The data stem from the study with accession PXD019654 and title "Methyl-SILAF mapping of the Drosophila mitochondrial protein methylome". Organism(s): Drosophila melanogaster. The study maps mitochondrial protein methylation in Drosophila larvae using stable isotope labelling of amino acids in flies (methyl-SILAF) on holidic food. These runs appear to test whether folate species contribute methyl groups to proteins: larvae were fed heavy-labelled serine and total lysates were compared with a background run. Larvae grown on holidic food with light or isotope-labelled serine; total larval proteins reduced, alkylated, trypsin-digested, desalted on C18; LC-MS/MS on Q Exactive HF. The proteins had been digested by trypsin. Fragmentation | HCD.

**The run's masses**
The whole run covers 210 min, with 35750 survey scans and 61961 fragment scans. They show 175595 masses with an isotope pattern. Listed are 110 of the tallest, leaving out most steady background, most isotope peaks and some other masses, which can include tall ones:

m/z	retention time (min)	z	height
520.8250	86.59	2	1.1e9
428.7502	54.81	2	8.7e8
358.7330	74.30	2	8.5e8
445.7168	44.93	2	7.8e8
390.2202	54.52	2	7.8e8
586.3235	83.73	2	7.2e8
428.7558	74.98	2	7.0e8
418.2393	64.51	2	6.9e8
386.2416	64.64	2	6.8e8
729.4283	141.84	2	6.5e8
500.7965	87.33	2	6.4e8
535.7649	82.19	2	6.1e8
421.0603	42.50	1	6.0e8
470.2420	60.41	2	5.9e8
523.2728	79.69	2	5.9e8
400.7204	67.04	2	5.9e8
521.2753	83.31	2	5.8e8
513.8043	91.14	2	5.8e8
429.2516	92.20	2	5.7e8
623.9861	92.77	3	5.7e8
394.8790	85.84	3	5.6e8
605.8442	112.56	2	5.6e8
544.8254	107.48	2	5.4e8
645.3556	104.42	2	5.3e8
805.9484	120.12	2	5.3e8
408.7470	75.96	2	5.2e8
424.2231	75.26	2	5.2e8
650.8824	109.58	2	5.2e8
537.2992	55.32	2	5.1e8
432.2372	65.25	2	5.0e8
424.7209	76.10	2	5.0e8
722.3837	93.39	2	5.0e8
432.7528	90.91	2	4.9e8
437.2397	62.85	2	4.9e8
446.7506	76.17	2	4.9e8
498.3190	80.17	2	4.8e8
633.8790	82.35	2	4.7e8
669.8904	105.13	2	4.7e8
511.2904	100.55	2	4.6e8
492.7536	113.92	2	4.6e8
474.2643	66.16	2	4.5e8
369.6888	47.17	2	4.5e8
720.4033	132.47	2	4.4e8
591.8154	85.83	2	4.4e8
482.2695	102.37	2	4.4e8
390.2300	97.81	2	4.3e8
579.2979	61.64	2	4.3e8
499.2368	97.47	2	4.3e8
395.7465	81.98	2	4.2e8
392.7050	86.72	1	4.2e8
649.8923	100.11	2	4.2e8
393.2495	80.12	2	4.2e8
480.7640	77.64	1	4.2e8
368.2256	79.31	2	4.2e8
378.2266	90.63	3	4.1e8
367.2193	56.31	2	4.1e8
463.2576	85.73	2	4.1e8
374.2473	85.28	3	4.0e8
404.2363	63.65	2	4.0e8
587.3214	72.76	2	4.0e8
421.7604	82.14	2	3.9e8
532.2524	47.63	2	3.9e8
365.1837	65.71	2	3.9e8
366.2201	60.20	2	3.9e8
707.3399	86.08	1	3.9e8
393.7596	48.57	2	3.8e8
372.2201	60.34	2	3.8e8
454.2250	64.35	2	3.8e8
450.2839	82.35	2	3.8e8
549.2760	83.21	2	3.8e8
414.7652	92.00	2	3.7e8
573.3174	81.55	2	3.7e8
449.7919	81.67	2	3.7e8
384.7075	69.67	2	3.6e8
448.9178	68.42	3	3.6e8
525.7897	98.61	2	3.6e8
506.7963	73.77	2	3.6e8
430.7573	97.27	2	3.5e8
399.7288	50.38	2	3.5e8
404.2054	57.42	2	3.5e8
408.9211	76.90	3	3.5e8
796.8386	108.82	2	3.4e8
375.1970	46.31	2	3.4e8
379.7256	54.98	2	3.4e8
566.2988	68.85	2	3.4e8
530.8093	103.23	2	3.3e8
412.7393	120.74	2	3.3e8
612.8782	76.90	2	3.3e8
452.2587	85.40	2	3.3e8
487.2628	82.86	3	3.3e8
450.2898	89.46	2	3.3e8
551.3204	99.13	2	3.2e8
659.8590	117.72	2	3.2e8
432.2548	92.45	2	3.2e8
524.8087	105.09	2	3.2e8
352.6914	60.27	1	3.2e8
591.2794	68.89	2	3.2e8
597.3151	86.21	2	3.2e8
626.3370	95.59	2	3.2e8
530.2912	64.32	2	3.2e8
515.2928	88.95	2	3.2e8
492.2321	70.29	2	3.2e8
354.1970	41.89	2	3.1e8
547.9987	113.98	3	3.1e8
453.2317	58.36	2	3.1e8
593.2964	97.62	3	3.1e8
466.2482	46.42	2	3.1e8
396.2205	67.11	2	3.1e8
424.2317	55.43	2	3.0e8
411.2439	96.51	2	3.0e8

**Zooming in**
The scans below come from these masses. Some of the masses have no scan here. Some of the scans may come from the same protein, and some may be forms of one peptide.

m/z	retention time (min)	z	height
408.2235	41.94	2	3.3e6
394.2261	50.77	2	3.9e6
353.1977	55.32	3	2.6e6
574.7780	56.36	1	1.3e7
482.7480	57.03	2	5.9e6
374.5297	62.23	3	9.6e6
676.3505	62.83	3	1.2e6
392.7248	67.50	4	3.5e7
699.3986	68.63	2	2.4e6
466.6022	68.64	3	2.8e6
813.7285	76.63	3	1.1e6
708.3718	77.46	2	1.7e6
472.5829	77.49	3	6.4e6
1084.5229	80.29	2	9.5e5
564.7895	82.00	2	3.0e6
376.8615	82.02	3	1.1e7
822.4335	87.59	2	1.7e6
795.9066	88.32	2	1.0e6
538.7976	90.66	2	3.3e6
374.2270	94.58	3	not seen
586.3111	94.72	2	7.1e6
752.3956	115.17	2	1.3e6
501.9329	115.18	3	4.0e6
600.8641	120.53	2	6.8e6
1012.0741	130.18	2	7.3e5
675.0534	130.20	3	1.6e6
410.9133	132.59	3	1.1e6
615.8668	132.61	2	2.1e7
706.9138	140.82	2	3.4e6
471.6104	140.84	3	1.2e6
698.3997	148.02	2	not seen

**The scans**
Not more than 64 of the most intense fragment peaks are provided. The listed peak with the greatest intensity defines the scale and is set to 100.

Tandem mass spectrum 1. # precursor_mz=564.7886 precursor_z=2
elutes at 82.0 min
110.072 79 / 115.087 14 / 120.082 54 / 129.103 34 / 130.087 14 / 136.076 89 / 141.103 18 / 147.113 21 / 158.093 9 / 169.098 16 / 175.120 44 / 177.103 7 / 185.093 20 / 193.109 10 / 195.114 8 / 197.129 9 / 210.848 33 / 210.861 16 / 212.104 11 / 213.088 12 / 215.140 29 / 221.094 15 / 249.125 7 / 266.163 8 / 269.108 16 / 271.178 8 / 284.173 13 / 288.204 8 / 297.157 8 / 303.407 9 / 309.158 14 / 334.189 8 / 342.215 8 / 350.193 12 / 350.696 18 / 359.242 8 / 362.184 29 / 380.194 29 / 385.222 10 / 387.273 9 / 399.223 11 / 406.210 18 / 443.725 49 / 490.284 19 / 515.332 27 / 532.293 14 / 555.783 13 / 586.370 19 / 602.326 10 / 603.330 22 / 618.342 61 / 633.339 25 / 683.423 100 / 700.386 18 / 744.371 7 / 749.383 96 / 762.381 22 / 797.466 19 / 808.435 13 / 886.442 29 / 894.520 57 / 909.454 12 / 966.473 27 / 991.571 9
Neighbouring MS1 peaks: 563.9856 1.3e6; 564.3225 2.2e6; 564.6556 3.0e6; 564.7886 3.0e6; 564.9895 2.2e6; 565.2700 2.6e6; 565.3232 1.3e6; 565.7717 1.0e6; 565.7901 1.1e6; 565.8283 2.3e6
Top candidate: EIHMQMALR
Match probability: 0.99
From: Fat-body protein 1 (Fbp1, Q04691)
Peak labels: 749.38 y6, 110.07 immonium H, 618.34 y5, 443.73 y7(2+), 175.12 y1, 380.19 b3, 215.14 a2, 886.44 y7, 362.18 b3-18, 490.28 y4, 555.78 precursor-18(2+), 158.09 y1-17, 288.20 y2, 271.18 y2-17, 342.22 y3-17, 359.24 y3

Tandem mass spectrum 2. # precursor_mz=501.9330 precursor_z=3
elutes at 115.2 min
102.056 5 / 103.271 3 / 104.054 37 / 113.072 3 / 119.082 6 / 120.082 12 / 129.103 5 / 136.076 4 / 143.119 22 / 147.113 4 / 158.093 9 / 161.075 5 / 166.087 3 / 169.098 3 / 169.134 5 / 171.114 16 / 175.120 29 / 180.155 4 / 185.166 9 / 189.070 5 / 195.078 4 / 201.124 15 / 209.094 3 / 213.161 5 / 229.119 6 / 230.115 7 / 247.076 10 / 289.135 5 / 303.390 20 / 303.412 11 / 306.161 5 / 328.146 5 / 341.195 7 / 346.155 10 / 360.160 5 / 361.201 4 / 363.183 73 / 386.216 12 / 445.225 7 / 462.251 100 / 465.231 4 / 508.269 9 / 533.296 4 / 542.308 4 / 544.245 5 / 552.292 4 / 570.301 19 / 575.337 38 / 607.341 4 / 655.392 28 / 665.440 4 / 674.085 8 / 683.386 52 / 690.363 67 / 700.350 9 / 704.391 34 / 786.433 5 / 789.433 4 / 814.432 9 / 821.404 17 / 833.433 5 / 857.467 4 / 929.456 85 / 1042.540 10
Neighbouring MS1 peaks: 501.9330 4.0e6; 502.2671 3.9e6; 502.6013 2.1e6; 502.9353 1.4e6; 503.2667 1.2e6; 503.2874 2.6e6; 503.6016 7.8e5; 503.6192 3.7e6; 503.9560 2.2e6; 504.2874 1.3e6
Top candidate: TQRPSLMDIVGMR
Match probability: 0.99
From: Fat-body protein 1 (Fbp1, Q04691)
Peak labels: 462.25 y4, 929.46 b8, 363.18 y3, 690.36 y6, 683.39 b6, 575.34 y5, 104.05 immonium M, 175.12 y1, 655.39 a6, 570.30 b5, 821.40 y7, 201.12 int. SL, 386.22 b3, 346.16 y3-17, 1042.54 b9, 247.08 int. MD, 814.43 b7, 185.17 int. IV-28, 158.09 y1-17, 230.12 b2, 341.20 int. RPS, 445.23 y4-17, 229.12 int. DI, 213.16 int. IV, 786.43 a7, 289.14 y2-17, 544.25 int. PSLMD, 161.08 int. GM-28, 360.16 int. LMD, 306.16 y2, 189.07 int. GM, 465.23 b8(2+), 552.29 b5-18, 542.31 a5

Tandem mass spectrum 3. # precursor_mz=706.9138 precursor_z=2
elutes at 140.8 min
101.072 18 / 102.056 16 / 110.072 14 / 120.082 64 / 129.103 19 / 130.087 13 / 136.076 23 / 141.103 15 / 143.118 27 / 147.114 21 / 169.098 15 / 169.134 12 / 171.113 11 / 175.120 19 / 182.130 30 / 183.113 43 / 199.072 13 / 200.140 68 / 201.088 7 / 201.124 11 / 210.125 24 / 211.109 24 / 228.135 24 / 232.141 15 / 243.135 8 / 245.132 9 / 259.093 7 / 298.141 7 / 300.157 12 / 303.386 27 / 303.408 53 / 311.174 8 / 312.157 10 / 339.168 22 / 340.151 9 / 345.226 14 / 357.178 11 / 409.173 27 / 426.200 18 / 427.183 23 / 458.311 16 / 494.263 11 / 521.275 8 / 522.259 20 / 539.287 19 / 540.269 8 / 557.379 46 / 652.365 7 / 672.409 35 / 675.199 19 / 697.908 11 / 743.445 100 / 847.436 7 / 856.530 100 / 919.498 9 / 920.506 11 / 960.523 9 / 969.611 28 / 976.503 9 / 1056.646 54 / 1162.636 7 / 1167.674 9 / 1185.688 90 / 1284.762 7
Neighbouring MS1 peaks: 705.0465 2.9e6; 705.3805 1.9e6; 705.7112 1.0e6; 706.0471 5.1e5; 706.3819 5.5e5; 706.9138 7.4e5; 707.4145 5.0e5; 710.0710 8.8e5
Top candidate: QVESLIADVLLGR
Match probability: 0.99
From: Fat-body protein 1 (Fbp1, Q04691)
Peak labels: 743.45 y7, 856.53 y8, 1185.69 y11, 200.14 a2, 1056.65 y10, 557.38 y5, 183.11 int. SL-18, 672.41 y6, 969.61 y9, 143.12 int. LG-28, 211.11 b2-17, 228.14 b2, 210.13 b2-18, 427.18 b4-17, 339.17 b3-18, 539.29 b5-18, 175.12 y1, 101.07 a1, 426.20 b4-18, 458.31 y4, 102.06 immonium E, 232.14 y2, 345.23 y3, 300.16 int. IAD, 171.11 int. LG, 201.12 int. SL, 357.18 b3, 697.91 precursor-18(2+), 340.15 b3-17, 1167.67 y11-18, 540.27 b5-17, 1284.76 y12, 652.37 b6-18

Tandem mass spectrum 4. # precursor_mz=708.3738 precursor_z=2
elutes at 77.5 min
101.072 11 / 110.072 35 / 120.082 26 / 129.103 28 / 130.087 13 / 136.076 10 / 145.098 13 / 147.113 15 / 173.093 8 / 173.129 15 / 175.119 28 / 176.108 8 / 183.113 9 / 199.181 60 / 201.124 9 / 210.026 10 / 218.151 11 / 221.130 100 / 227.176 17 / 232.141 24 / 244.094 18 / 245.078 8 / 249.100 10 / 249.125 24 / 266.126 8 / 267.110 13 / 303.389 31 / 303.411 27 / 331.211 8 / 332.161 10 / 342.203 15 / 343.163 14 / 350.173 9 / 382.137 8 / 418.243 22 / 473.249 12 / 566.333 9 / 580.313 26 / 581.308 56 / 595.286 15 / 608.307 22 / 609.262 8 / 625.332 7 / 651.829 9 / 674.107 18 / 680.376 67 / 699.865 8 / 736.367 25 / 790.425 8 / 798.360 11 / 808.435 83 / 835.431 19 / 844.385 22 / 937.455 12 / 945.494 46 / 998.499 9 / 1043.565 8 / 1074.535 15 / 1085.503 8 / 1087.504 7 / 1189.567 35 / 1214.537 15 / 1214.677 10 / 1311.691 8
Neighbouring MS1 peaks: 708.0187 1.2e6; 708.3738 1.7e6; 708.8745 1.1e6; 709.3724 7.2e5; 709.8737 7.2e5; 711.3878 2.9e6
Top candidate: LLDEHQVYSVGR
Match probability: 0.99
From: Fat-body protein 1 (Fbp1, Q04691)
Peak labels: 808.44 y7, 680.38 y6, 199.18 a2, 581.31 y5, 945.49 y8, 110.07 immonium H, 1189.57 y10, 175.12 y1, 580.31 a5, 736.37 b6, 232.14 y2, 418.24 y4, 608.31 b5, 835.43 b7, 227.18 b2, 342.20 b3, 1074.54 y9, 595.29 y10(2+), 267.11 int. EH, 473.25 y8(2+), 101.07 immonium Q, 249.10 int. EH-18, 332.16 int. VYS-18, 136.08 immonium Y, 998.50 b8, 350.17 int. VYS, 651.83 y11(2+), 266.13 int. HQ, 331.21 y3, 382.14 int. DEH, 245.08 int. DE, 790.43 y7-18

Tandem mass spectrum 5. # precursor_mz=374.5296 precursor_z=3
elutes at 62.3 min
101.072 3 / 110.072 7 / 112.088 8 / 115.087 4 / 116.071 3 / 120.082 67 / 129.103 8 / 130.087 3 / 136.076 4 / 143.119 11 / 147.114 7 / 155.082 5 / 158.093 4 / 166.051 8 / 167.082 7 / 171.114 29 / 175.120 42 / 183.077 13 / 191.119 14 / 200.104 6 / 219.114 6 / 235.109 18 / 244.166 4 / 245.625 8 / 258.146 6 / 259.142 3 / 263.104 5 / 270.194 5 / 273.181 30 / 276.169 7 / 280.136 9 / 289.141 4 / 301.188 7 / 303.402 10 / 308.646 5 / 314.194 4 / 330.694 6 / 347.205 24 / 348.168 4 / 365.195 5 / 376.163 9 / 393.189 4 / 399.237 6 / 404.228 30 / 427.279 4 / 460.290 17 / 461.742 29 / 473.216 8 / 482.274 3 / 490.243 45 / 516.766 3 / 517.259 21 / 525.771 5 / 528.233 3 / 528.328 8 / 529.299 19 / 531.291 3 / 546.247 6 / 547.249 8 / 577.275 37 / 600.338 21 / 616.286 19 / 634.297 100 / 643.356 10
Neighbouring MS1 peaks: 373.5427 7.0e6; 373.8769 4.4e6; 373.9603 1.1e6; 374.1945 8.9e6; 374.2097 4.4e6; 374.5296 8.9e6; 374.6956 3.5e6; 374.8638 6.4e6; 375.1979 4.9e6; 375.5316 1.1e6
Top candidate: AQDFDTLRR
Match probability: 0.99
From: Fat-body protein 1 (Fbp1, Q04691)
Peak labels: 120.08 immonium F, 175.12 y1, 404.23 y6(2+), 273.18 y4(2+), 461.74 y7(2+), 517.26 y8-17(2+), 183.08 b2-17, 643.36 y5-17, 528.33 y4-17, 112.09 immonium R-17, 200.10 b2, 330.69 y5(2+), 525.77 y8(2+), 158.09 y1-17, 427.28 y3-17, 314.19 y2-17, 101.07 immonium Q, 516.77 y8-18(2+)

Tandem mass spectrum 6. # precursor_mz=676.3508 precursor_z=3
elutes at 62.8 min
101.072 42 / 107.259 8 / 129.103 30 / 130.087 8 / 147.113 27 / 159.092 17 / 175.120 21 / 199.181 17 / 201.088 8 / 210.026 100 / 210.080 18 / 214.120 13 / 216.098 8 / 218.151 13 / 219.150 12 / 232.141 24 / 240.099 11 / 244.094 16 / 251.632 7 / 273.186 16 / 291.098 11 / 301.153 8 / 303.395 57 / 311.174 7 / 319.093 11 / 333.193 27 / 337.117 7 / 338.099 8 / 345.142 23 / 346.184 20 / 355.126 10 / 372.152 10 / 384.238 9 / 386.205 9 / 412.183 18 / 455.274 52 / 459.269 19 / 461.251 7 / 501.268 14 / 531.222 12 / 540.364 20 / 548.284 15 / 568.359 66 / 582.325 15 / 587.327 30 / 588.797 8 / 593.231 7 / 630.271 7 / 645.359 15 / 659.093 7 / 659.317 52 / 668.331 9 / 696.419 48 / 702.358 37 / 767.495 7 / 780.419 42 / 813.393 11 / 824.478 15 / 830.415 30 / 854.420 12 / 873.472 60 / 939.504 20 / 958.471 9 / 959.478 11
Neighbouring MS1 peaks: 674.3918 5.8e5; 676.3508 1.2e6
Top candidate: RLNAIQQDQQQDQLNGR isolated at M+2
Match probability: 0.99
From: Fat-body protein 1 (Fbp1, Q04691)
Peak labels: 568.36 b5, 455.27 b4, 696.42 b6, 101.07 immonium Q, 702.36 y6, 830.42 y7, 587.33 y5, 232.14 y2, 175.12 y1, 939.50 b8, 540.36 a5, 346.18 y3, 459.27 y4, 824.48 b7, 813.39 y7-17, 959.48 y8 isotope, 372.15 int. QQD, 384.24 b3, 958.47 y8, 461.25 b8-18(2+)

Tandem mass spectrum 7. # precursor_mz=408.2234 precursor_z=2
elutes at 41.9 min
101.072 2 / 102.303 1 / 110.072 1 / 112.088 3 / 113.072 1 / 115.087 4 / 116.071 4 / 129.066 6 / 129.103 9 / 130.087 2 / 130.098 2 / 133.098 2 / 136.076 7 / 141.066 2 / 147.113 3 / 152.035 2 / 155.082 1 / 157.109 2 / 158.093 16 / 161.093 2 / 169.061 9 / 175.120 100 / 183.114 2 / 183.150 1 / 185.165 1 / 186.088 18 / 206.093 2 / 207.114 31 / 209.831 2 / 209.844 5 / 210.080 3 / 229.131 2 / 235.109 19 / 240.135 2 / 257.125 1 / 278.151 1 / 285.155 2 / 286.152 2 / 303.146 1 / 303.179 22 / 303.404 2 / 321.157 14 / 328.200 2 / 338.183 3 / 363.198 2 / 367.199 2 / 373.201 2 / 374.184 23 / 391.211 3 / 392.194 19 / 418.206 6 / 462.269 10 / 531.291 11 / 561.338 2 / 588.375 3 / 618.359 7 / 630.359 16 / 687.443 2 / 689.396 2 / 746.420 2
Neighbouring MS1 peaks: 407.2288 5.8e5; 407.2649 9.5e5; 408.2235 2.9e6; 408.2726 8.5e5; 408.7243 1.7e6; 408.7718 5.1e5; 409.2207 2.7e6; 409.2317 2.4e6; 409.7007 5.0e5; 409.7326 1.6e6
Top candidate: GQVIDQR
Match probability: 0.80
From: Fat-body protein 1 (Fbp1, Q04691), if the peptide is right
Peak labels: 175.12 y1, 303.18 y2, 186.09 b2, 630.36 y5, 158.09 a2, 531.29 y4, 169.06 b2-17, 418.21 y3, 112.09 immonium R-17, 285.16 b3, 157.11 y1-18, 101.07 immonium Q, 286.15 y2-17

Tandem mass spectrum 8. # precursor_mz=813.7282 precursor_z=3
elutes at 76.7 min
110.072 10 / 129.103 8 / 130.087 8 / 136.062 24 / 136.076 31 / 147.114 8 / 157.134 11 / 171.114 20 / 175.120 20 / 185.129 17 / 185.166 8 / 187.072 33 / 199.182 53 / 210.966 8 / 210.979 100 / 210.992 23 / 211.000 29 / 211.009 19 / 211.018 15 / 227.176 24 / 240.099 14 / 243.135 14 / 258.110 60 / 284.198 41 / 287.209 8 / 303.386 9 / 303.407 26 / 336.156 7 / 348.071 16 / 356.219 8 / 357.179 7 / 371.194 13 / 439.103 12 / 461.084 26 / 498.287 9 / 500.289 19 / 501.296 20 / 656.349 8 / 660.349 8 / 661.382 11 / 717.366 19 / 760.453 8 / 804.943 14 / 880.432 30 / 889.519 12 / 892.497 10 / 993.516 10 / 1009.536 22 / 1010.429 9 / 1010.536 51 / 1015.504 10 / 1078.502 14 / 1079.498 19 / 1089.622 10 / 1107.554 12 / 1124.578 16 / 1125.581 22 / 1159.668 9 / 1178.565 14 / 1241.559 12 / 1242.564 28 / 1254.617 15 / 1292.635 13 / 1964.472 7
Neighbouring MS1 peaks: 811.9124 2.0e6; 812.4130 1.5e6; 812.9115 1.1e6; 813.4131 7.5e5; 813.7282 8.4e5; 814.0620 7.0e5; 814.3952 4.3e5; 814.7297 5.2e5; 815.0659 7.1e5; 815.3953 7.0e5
Top candidate: LLEQQDEYQGQNIYGNQKDR
Match probability: 0.90
From: Fat-body protein 1 (Fbp1, Q04691)
Peak labels: 199.18 a2, 136.08 immonium Y, 880.43 y7, 227.18 b2, 175.12 y1, 717.37 y6, 1292.64 y11, 1107.55 y9, 993.52 y8, 660.35 y5, 356.22 b3

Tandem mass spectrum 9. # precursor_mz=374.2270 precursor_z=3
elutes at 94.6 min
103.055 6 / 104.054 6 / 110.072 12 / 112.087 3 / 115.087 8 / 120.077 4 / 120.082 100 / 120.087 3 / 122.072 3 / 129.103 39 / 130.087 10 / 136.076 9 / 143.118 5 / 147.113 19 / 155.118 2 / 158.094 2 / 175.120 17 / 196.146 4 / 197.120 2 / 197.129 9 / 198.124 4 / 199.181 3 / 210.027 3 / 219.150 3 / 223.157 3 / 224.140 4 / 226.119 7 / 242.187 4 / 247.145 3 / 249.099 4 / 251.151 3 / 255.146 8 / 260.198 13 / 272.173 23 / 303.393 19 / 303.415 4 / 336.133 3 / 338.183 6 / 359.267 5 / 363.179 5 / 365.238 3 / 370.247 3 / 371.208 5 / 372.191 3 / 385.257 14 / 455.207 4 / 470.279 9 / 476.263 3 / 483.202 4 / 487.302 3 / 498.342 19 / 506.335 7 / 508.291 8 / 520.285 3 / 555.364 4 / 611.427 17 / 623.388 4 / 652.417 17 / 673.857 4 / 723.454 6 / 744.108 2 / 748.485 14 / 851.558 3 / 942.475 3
Top candidate: FPQHLLLPR
Match probability: 0.99
From: Fat-body protein 1 (Fbp1, Q04691)
Peak labels: 120.08 immonium F, 272.17 y2, 498.34 y4, 175.12 y1, 611.43 y5, 385.26 y3, 748.49 y6, 110.07 immonium H, 255.15 y2-17, 226.12 int. PQ, 363.18 int. PQH, 198.12 int. PQ-28, 251.15 int. HL, 476.26 int. PQHL, 487.30 y8(2+), 223.16 int. HL-28, 112.09 immonium R-17, 158.09 y1-17

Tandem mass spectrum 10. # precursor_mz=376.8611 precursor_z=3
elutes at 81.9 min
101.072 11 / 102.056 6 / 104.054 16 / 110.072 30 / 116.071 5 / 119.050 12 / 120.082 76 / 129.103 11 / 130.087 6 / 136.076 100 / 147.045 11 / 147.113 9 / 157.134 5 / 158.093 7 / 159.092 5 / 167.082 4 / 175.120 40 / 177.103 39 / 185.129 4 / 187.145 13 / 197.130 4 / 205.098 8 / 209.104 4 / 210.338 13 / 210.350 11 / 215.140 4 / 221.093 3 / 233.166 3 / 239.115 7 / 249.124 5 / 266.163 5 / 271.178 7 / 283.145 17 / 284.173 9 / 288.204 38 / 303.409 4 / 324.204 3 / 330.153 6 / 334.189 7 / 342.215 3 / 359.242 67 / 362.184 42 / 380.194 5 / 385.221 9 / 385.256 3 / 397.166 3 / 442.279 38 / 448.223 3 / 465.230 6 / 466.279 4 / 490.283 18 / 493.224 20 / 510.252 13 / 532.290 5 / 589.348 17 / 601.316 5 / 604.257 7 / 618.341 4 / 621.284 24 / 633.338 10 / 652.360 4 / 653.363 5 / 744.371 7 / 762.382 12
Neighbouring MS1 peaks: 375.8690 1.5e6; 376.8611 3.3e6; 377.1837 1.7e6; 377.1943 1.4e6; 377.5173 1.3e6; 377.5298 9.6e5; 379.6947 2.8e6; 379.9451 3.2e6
The same neutral mass as scan 1, in a different charge state and at about the same time. Shared peaks include scan 1's b3, y1, y2, y3, y4 and y5.
Top candidate: EIHMQMALR
Match probability: 0.99
From: Fat-body protein 1 (Fbp1, Q04691)
Peak labels: 359.24 y3, 362.18 b3-18, 175.12 y1, 288.20 y2, 110.07 immonium H, 621.28 b5-18, 493.22 b4-18, 490.28 y4, 104.05 immonium M, 510.25 int. IHMQ, 101.07 immonium Q, 271.18 y2-17, 158.09 y1-17, 102.06 a1, 380.19 b3, 601.32 y5-17, 215.14 a2, 618.34 y5, 342.22 y3-17, 397.17 int. HMQ

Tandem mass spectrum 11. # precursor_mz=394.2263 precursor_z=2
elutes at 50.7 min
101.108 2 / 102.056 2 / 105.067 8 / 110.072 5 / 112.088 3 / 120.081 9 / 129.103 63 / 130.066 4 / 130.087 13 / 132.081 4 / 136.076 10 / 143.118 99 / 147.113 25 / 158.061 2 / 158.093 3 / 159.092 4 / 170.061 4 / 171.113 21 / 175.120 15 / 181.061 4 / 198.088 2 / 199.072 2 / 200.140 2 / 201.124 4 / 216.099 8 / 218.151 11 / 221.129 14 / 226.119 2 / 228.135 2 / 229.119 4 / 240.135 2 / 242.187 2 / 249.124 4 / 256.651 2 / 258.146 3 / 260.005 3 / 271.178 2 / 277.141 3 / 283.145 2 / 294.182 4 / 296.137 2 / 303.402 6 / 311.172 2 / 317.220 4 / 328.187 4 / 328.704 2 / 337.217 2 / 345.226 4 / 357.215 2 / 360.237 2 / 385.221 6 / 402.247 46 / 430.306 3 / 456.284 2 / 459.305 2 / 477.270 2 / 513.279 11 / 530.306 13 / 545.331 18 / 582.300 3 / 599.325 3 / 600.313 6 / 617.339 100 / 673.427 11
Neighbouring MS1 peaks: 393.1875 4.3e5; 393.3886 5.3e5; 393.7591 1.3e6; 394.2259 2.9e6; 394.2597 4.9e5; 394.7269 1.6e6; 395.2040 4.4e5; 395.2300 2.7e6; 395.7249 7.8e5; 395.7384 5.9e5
Top candidate: GISQGGLR
Match probability: 0.99
From: Fat-body protein 1 (Fbp1, Q04691)
Peak labels: 617.34 y6, 143.12 a2, 402.25 y4, 171.11 b2, 175.12 y1, 530.31 y5, 513.28 y5-17, 216.10 int. SQ, 600.31 y6-17, 385.22 precursor-18(2+), 201.12 int. IS, 345.23 y3, 258.15 b3, 599.33 y6-18, 158.09 y1-17, 112.09 immonium R-17, 198.09 int. SQ-18, 240.14 b3-18, 228.14 int. GGL, 271.18 y2-17

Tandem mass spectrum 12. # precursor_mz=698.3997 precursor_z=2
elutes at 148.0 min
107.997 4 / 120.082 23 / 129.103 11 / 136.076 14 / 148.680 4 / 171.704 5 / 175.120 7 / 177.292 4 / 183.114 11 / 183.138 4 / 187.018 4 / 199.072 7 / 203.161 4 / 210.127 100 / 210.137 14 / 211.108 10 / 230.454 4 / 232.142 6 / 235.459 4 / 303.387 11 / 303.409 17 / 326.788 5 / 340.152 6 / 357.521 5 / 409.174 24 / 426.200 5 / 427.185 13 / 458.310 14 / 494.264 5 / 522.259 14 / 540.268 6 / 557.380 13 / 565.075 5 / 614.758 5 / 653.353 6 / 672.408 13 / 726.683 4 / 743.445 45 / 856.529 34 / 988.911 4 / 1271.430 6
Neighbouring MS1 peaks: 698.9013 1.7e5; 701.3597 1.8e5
Relative to scan 3, this peptide measures about 17.03 Da lighter. Shared peaks include scan 3's y1, y2, y4, y5, y6, y7 and y8. Moved by the same mass: scan 3's b2 to 211.11, b3 to 340.15.
Top candidate: (pyro)-QVESLIADVLLGR
Match probability: 0.99
From: Fat-body protein 1 (Fbp1, Q04691)
Peak labels: 743.45 y7, 856.53 y8, 409.17 b4-18, 458.31 y4, 522.26 b5-18, 672.41 y6, 427.19 b4, 557.38 y5, 183.11 a2, 211.11 b2, 175.12 y1, 540.27 b5, 232.14 y2, 653.35 b6, 340.15 b3

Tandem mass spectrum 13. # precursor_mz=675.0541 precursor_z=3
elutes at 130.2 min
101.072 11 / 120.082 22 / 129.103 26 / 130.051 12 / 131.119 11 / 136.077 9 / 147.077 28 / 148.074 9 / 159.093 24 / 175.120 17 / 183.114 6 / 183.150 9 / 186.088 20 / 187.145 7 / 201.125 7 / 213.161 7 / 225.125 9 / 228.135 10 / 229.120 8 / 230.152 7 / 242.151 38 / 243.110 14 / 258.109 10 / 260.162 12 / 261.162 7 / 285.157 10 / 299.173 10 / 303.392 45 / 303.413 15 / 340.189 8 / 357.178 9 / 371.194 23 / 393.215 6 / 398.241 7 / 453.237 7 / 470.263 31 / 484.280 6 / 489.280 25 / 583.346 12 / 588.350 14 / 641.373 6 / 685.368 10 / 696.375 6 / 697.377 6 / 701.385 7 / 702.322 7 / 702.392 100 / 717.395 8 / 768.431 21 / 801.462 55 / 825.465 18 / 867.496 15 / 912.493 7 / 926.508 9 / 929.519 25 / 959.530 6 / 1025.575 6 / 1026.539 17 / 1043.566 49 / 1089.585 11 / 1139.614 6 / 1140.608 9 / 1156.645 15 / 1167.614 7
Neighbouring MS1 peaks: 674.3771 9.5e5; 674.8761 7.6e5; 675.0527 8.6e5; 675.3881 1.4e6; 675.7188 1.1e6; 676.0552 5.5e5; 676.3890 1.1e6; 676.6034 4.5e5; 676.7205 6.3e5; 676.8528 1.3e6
Top candidate: IQEVIGQVLNQVNVNSLR
Match probability: 0.99
From: Fat-body protein 1 (Fbp1, Q04691)
Peak labels: 702.39 y6, 801.46 y7, 1043.57 y9, 242.15 b2, 470.26 b4, 489.28 y4, 929.52 y8, 371.19 b3, 768.43 b7, 186.09 int. GQ, 1026.54 y9-17, 175.12 y1, 867.50 b8, 1156.65 y10, 588.35 y5, 243.11 int. NQ, 583.35 b5, 101.07 immonium Q, 299.17 int. IGQ, 685.37 y6-17, 285.16 int. GQV, 228.14 int. QV, 258.11 int. QE, 225.13 b2-17, 357.18 int. QEV, 229.12 int. EV, 213.16 int. VI, 453.24 b4-17, 398.24 int. VIGQ, 912.49 y8-17, 201.13 int. SL, 1139.61 y10-17, 183.11 int. SL-18

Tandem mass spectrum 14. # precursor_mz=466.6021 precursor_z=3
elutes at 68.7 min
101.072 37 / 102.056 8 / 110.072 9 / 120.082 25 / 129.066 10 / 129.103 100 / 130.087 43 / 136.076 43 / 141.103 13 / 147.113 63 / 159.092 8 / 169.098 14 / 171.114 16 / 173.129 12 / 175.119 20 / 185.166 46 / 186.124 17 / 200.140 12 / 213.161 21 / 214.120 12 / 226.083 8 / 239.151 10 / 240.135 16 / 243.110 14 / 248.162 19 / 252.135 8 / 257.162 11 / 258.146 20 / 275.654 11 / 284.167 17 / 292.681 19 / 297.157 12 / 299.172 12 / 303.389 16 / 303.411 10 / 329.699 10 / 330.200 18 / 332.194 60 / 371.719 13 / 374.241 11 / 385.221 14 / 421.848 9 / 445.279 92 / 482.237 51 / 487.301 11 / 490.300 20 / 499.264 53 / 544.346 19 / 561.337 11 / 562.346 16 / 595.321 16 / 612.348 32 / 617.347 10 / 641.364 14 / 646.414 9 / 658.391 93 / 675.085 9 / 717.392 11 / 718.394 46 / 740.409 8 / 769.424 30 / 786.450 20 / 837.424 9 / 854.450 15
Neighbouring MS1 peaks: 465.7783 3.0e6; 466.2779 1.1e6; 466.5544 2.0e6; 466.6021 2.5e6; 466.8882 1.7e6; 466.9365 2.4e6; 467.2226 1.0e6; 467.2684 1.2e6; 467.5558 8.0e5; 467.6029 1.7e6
Top candidate: KQQNIQNVLGQK
Match probability: 0.99
From: Fat-body protein 1 (Fbp1, Q04691)
Peak labels: 129.10 y1-18, 658.39 y6, 445.28 y4, 147.11 y1, 332.19 y3, 499.26 b4, 482.24 b4-17, 185.17 int. VL-28, 130.09 y1-17, 101.07 immonium Q, 612.35 b5, 769.42 y7-17, 213.16 int. VL, 258.15 y2-17, 786.45 y7, 544.35 y5, 186.12 int. NV-28, 595.32 b5-17, 240.14 b2-17, 171.11 int. LG, 854.45 b7, 243.11 int. QN, 641.36 y6-17, 385.22 b3, 299.17 int. LGQ, 214.12 int. NV, 257.16 b2, 617.35 b11-18(2+), 329.70 y6(2+), 239.15 b2-18, 837.42 b7-17, 740.41 b6

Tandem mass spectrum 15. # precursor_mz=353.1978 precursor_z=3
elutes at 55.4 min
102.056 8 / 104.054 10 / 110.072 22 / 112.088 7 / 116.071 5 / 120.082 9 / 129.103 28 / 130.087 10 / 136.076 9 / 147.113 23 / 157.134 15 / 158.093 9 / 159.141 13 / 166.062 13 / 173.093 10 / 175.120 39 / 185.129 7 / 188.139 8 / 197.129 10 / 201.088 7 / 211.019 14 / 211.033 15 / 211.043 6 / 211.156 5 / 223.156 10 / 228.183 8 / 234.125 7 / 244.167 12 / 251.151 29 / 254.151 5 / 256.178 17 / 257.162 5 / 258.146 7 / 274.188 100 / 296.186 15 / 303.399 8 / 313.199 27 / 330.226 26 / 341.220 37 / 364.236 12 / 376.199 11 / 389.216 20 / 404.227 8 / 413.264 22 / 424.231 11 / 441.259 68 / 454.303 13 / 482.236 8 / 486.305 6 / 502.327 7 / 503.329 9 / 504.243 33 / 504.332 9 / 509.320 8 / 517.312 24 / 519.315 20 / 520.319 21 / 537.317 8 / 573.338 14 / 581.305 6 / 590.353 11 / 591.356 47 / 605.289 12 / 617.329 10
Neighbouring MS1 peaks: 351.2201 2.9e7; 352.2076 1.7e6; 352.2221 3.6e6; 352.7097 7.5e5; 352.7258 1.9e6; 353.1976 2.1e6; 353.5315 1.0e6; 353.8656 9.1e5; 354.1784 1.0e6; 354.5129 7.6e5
Top candidate: RVGQLDDVR
Match probability: 0.99
From: Fat-body protein 1 (Fbp1, Q04691)
Peak labels: 274.19 y2, 441.26 b4, 175.12 y1, 504.24 y4, 313.20 b3, 413.26 a4, 389.22 y3, 256.18 b2, 424.23 b4-17, 617.33 y5, 158.09 y1-17, 537.32 b5-17, 228.18 a2, 112.09 immonium R-17, 257.16 y2-17

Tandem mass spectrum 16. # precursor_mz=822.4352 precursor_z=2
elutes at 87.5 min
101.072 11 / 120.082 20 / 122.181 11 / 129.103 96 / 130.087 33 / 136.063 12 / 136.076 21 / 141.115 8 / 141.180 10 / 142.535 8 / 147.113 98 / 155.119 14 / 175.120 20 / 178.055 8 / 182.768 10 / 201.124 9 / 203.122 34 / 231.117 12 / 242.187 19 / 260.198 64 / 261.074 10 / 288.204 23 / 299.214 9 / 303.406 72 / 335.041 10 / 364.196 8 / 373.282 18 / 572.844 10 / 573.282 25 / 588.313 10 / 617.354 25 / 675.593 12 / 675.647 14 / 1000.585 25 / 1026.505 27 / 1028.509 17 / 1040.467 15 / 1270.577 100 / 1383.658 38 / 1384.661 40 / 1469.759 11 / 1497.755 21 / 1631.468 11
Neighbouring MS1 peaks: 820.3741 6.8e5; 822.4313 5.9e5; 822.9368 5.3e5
Top candidate: VMGERPIQDEDILK isolated at M+1
Match probability: 0.90
From: Fat-body protein 1 (Fbp1, Q04691)
Peak labels: 1270.58 b11, 147.11 y1, 129.10 y1-18, 260.20 y2, 1384.66 b12 isotope, 1383.66 b12, 203.12 a2, 130.09 y1-17, 1026.51 b9, 617.35 y5, 573.28 b5, 242.19 y2-18, 373.28 y3, 231.12 b2, 101.07 immonium Q

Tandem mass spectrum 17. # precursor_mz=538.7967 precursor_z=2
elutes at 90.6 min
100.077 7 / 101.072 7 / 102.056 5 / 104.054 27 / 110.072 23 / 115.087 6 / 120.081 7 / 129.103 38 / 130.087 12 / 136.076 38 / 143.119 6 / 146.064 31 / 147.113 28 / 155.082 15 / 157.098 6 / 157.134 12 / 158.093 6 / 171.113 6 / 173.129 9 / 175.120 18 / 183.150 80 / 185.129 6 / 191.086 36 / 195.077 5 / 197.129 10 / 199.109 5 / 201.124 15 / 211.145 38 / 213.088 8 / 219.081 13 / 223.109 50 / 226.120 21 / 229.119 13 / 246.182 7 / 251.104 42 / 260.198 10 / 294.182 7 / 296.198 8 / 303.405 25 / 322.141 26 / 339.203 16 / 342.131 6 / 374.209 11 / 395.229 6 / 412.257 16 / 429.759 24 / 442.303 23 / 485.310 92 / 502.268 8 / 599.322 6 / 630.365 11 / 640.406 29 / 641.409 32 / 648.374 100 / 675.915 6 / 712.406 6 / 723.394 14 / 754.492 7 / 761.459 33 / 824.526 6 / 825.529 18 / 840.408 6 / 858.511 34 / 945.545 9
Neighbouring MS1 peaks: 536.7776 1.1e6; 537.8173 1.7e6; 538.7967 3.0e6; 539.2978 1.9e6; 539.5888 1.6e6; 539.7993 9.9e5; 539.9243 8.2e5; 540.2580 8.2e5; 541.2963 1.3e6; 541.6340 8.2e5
Top candidate: MSPIYPQLK
Match probability: 0.99
From: FI22513p1 (Pdpr, Q9W4K8)
Peak labels: 648.37 y5, 485.31 y4, 136.08 immonium Y, 129.10 y1-18, 191.09 a2, 858.51 y7, 761.46 y6, 147.11 y1, 104.05 immonium M, 429.76 y7(2+), 339.20 int. PQL, 219.08 b2, 130.09 y1-17, 374.21 int. PIY, 260.20 y2, 945.55 y8, 502.27 int. IYPQ, 101.07 immonium Q, 712.41 int. PIYPQL, 599.32 int. PIYPQ

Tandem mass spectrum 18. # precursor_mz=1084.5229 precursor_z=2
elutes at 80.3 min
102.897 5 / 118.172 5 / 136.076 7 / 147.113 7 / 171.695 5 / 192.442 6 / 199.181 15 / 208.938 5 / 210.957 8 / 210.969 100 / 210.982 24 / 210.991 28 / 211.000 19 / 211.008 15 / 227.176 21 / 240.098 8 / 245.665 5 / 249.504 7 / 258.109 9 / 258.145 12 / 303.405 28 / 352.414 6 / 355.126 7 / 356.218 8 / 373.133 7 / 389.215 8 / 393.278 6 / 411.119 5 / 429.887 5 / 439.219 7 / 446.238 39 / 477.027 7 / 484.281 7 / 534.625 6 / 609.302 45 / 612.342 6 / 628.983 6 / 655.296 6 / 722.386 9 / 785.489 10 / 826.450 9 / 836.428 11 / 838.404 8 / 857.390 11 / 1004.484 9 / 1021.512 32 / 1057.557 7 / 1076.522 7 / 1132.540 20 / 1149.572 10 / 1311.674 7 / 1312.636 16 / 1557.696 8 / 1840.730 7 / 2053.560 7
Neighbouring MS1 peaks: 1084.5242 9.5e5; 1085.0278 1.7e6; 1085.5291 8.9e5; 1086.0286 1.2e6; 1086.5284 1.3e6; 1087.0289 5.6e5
Against scan 8, this peptide measures about 271.13 Da lighter. Shared peaks include that scan's b2 and b3. Shifted by that mass: scan 8's y5 to 389.22 (y3 here), y6 to 446.24 (y4 here), y7 to 609.30 (y5 here), y8 to 722.39 (y6 here), y9 to 836.43 (y7 here).
Top candidate: LLEQQDEYQGQNIYGNQK
Match probability: 0.99
From: Fat-body protein 1 (Fbp1, Q04691)
Peak labels: 609.30 y5, 446.24 y4, 1021.51 y9, 227.18 b2, 1132.54 y10-17, 1312.64 y11, 199.18 a2, 258.15 y2-17, 836.43 y7, 1149.57 y10, 1004.48 y9-17, 722.39 y6, 258.11 int. EQ, 240.10 int. EQ-18, 389.22 y3, 356.22 b3, 838.40 b7-18, 136.08 immonium Y, 147.11 y1, 484.28 b4, 612.34 b5

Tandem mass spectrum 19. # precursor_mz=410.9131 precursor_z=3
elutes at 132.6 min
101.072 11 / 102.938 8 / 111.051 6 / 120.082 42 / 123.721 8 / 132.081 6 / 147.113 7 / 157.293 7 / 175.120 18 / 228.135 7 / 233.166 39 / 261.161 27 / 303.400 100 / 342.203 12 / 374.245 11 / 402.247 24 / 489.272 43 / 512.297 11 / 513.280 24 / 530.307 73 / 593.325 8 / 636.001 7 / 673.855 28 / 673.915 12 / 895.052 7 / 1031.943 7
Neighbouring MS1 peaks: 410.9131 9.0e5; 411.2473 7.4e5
Top candidate: FILDIVQNIR
Match probability: 0.99
From: Fat-body protein 1 (Fbp1, Q04691)
Peak labels: 530.31 y4, 489.27 b4, 120.08 immonium F, 233.17 a2, 261.16 b2, 402.25 y3, 513.28 y4-17, 175.12 y1, 342.20 int. ILD, 512.30 y4-18, 374.25 b3, 101.07 immonium Q, 228.14 int. VQ

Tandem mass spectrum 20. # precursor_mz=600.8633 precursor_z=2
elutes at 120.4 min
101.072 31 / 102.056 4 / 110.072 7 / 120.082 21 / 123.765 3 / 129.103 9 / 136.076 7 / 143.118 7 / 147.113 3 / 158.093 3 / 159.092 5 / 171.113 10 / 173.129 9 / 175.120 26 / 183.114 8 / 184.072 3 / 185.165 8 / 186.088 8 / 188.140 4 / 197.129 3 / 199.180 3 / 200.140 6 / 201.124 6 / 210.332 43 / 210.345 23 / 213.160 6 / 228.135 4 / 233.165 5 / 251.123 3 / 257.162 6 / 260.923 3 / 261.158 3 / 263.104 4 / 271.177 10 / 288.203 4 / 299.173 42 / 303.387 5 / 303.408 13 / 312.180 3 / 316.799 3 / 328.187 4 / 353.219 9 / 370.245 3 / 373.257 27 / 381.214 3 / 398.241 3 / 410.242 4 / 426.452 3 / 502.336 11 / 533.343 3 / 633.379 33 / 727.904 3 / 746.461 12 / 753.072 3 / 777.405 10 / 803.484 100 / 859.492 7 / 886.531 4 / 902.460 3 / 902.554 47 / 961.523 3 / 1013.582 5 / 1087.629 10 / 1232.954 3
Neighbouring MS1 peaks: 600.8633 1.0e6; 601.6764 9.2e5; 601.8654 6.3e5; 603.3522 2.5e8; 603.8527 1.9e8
Top candidate: LGQVGIMTIIR
Match probability: 0.99
From: Fat-body protein 1 (Fbp1, Q04691)
Peak labels: 803.48 y7, 902.55 y8, 299.17 b3, 633.38 y5, 101.07 immonium Q, 175.12 y1, 746.46 y6, 502.34 y4, 171.11 b2, 1087.63 y10, 271.18 a3, 186.09 int. GQ, 143.12 a2, 200.14 int. QV-28, 1013.58 y9-17, 288.20 y2, 228.14 int. QV, 370.25 a4, 398.24 b4, 381.21 b4-17, 158.09 y1-17

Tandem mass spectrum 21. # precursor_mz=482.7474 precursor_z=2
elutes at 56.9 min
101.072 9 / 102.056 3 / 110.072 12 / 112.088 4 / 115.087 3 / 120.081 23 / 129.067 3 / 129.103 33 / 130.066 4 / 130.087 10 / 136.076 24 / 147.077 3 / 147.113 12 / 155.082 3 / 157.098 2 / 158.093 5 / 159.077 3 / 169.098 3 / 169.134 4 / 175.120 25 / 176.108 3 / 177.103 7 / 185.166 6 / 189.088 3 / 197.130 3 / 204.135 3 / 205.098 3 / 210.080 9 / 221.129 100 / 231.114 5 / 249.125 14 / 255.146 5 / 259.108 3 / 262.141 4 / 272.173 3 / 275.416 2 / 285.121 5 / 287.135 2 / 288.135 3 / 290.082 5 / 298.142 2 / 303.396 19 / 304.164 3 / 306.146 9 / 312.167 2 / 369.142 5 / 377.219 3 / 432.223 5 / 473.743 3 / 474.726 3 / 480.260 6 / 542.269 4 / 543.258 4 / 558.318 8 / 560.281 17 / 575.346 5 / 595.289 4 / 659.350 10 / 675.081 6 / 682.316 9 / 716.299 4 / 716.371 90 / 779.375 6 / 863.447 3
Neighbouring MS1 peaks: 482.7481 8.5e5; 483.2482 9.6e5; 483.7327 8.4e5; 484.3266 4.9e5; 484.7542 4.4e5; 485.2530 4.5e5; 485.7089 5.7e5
Top candidate: TFGVQQER
Match probability: 0.99
From: Fat-body protein 1 (Fbp1, Q04691)
Peak labels: 221.13 a2, 716.37 y6, 129.10 int. GV-28, 175.12 y1, 120.08 immonium F, 560.28 y4, 249.13 b2, 659.35 y5, 101.07 immonium Q, 306.15 b3, 177.10 int. FG-28, 432.22 y3, 158.09 y1-17, 231.11 b2-18, 112.09 immonium R-17, 542.27 y4-18, 543.26 y4-17, 288.14 b3-18, 863.45 y7, 304.16 y2, 102.06 immonium E, 205.10 int. FG, 473.74 precursor-18(2+), 157.10 int. GV, 287.14 y2-17

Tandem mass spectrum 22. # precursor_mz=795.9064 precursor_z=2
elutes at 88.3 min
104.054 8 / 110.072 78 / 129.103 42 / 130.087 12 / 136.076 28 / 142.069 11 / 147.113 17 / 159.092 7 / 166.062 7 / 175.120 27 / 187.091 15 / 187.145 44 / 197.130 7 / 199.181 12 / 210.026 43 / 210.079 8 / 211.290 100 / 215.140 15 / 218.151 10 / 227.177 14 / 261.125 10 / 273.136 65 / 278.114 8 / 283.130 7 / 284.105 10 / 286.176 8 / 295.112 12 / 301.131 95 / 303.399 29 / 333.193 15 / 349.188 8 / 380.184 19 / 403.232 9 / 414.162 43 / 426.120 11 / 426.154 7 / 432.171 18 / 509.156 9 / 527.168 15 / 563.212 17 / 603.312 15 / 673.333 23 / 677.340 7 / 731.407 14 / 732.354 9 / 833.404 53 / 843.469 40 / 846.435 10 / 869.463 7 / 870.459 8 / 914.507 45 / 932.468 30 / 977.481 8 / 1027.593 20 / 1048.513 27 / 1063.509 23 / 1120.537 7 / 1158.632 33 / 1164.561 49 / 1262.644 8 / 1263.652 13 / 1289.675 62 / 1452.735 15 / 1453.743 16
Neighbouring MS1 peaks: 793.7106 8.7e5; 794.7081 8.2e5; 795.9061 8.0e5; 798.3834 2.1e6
Top candidate: HYMMIAPTIQQTR isolated at M+1
Match probability: 0.99
From: FI22513p1 (Pdpr, Q9W4K8)
Peak labels: 301.13 b2, 110.07 immonium H, 273.14 a2, 1289.68 y11, 914.51 y8, 187.15 int. TI-28, 414.16 b3-18, 843.47 y7, 1158.63 y10, 136.08 immonium Y, 175.12 y1, 1027.59 y9, 432.17 b3, 563.21 b4, 1453.74 y12 isotope, 215.14 int. TI, 1452.74 y12, 295.11 int. YM, 104.05 immonium M, 426.15 int. YMM, 197.13 int. TI-18

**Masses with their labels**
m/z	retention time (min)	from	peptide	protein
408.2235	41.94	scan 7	GQVIDQR (uncertain)	Fbp1, if the peptide is right
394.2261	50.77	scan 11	GISQGGLR	Fbp1
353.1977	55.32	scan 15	RVGQLDDVR	Fbp1
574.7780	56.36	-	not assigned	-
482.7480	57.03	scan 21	TFGVQQER	Fbp1
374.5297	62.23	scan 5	AQDFDTLRR	Fbp1
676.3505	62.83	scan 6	RLNAIQQDQQQDQLNGR isolated at M+2	Fbp1
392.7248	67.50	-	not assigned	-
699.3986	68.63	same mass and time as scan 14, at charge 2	KQQNIQNVLGQK	Fbp1
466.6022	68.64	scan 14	KQQNIQNVLGQK	Fbp1
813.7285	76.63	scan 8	LLEQQDEYQGQNIYGNQKDR	Fbp1
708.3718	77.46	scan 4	LLDEHQVYSVGR	Fbp1
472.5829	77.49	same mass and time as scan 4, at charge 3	LLDEHQVYSVGR	Fbp1
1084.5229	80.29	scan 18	LLEQQDEYQGQNIYGNQK	Fbp1
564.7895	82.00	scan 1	EIHMQMALR	Fbp1
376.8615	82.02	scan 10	EIHMQMALR	Fbp1
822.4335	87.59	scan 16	VMGERPIQDEDILK isolated at M+1	Fbp1
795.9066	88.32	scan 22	HYMMIAPTIQQTR isolated at M+1	Pdpr
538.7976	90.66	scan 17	MSPIYPQLK	Pdpr
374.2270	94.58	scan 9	FPQHLLLPR	Fbp1
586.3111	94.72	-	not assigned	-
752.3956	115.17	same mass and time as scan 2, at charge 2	TQRPSLMDIVGMR	Fbp1
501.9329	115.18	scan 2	TQRPSLMDIVGMR	Fbp1
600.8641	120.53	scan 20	LGQVGIMTIIR	Fbp1
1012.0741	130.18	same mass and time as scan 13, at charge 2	IQEVIGQVLNQVNVNSLR	Fbp1
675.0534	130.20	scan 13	IQEVIGQVLNQVNVNSLR	Fbp1
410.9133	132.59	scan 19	FILDIVQNIR	Fbp1
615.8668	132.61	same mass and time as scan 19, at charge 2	FILDIVQNIR	Fbp1
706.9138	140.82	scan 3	QVESLIADVLLGR	Fbp1
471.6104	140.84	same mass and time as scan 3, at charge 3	QVESLIADVLLGR	Fbp1
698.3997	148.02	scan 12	(pyro)-QVESLIADVLLGR	Fbp1

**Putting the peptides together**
- Scans 1, 2, 3, 4, 5, 6, 8, 9, 10, 11, 12, 13, 14, 15, 16, 18, 19, 20 and 21: 17 peptides of Fat-body protein 1 (Fbp1, Q04691). These scans cover residues 43-52, 94-105, 122-130, 191-203, 219-239, 332-351, 383-390, 414-430, 447-455, 474-481, 533-546, 686-703, 711-734 and 946-954 of its 1029 residues. Scan 7 may belong here too.
- Scans 17 and 22: 2 peptides of FI22513p1 (Pdpr, Q9W4K8). These scans cover residues 486-494 and 618-630 of its 939 residues.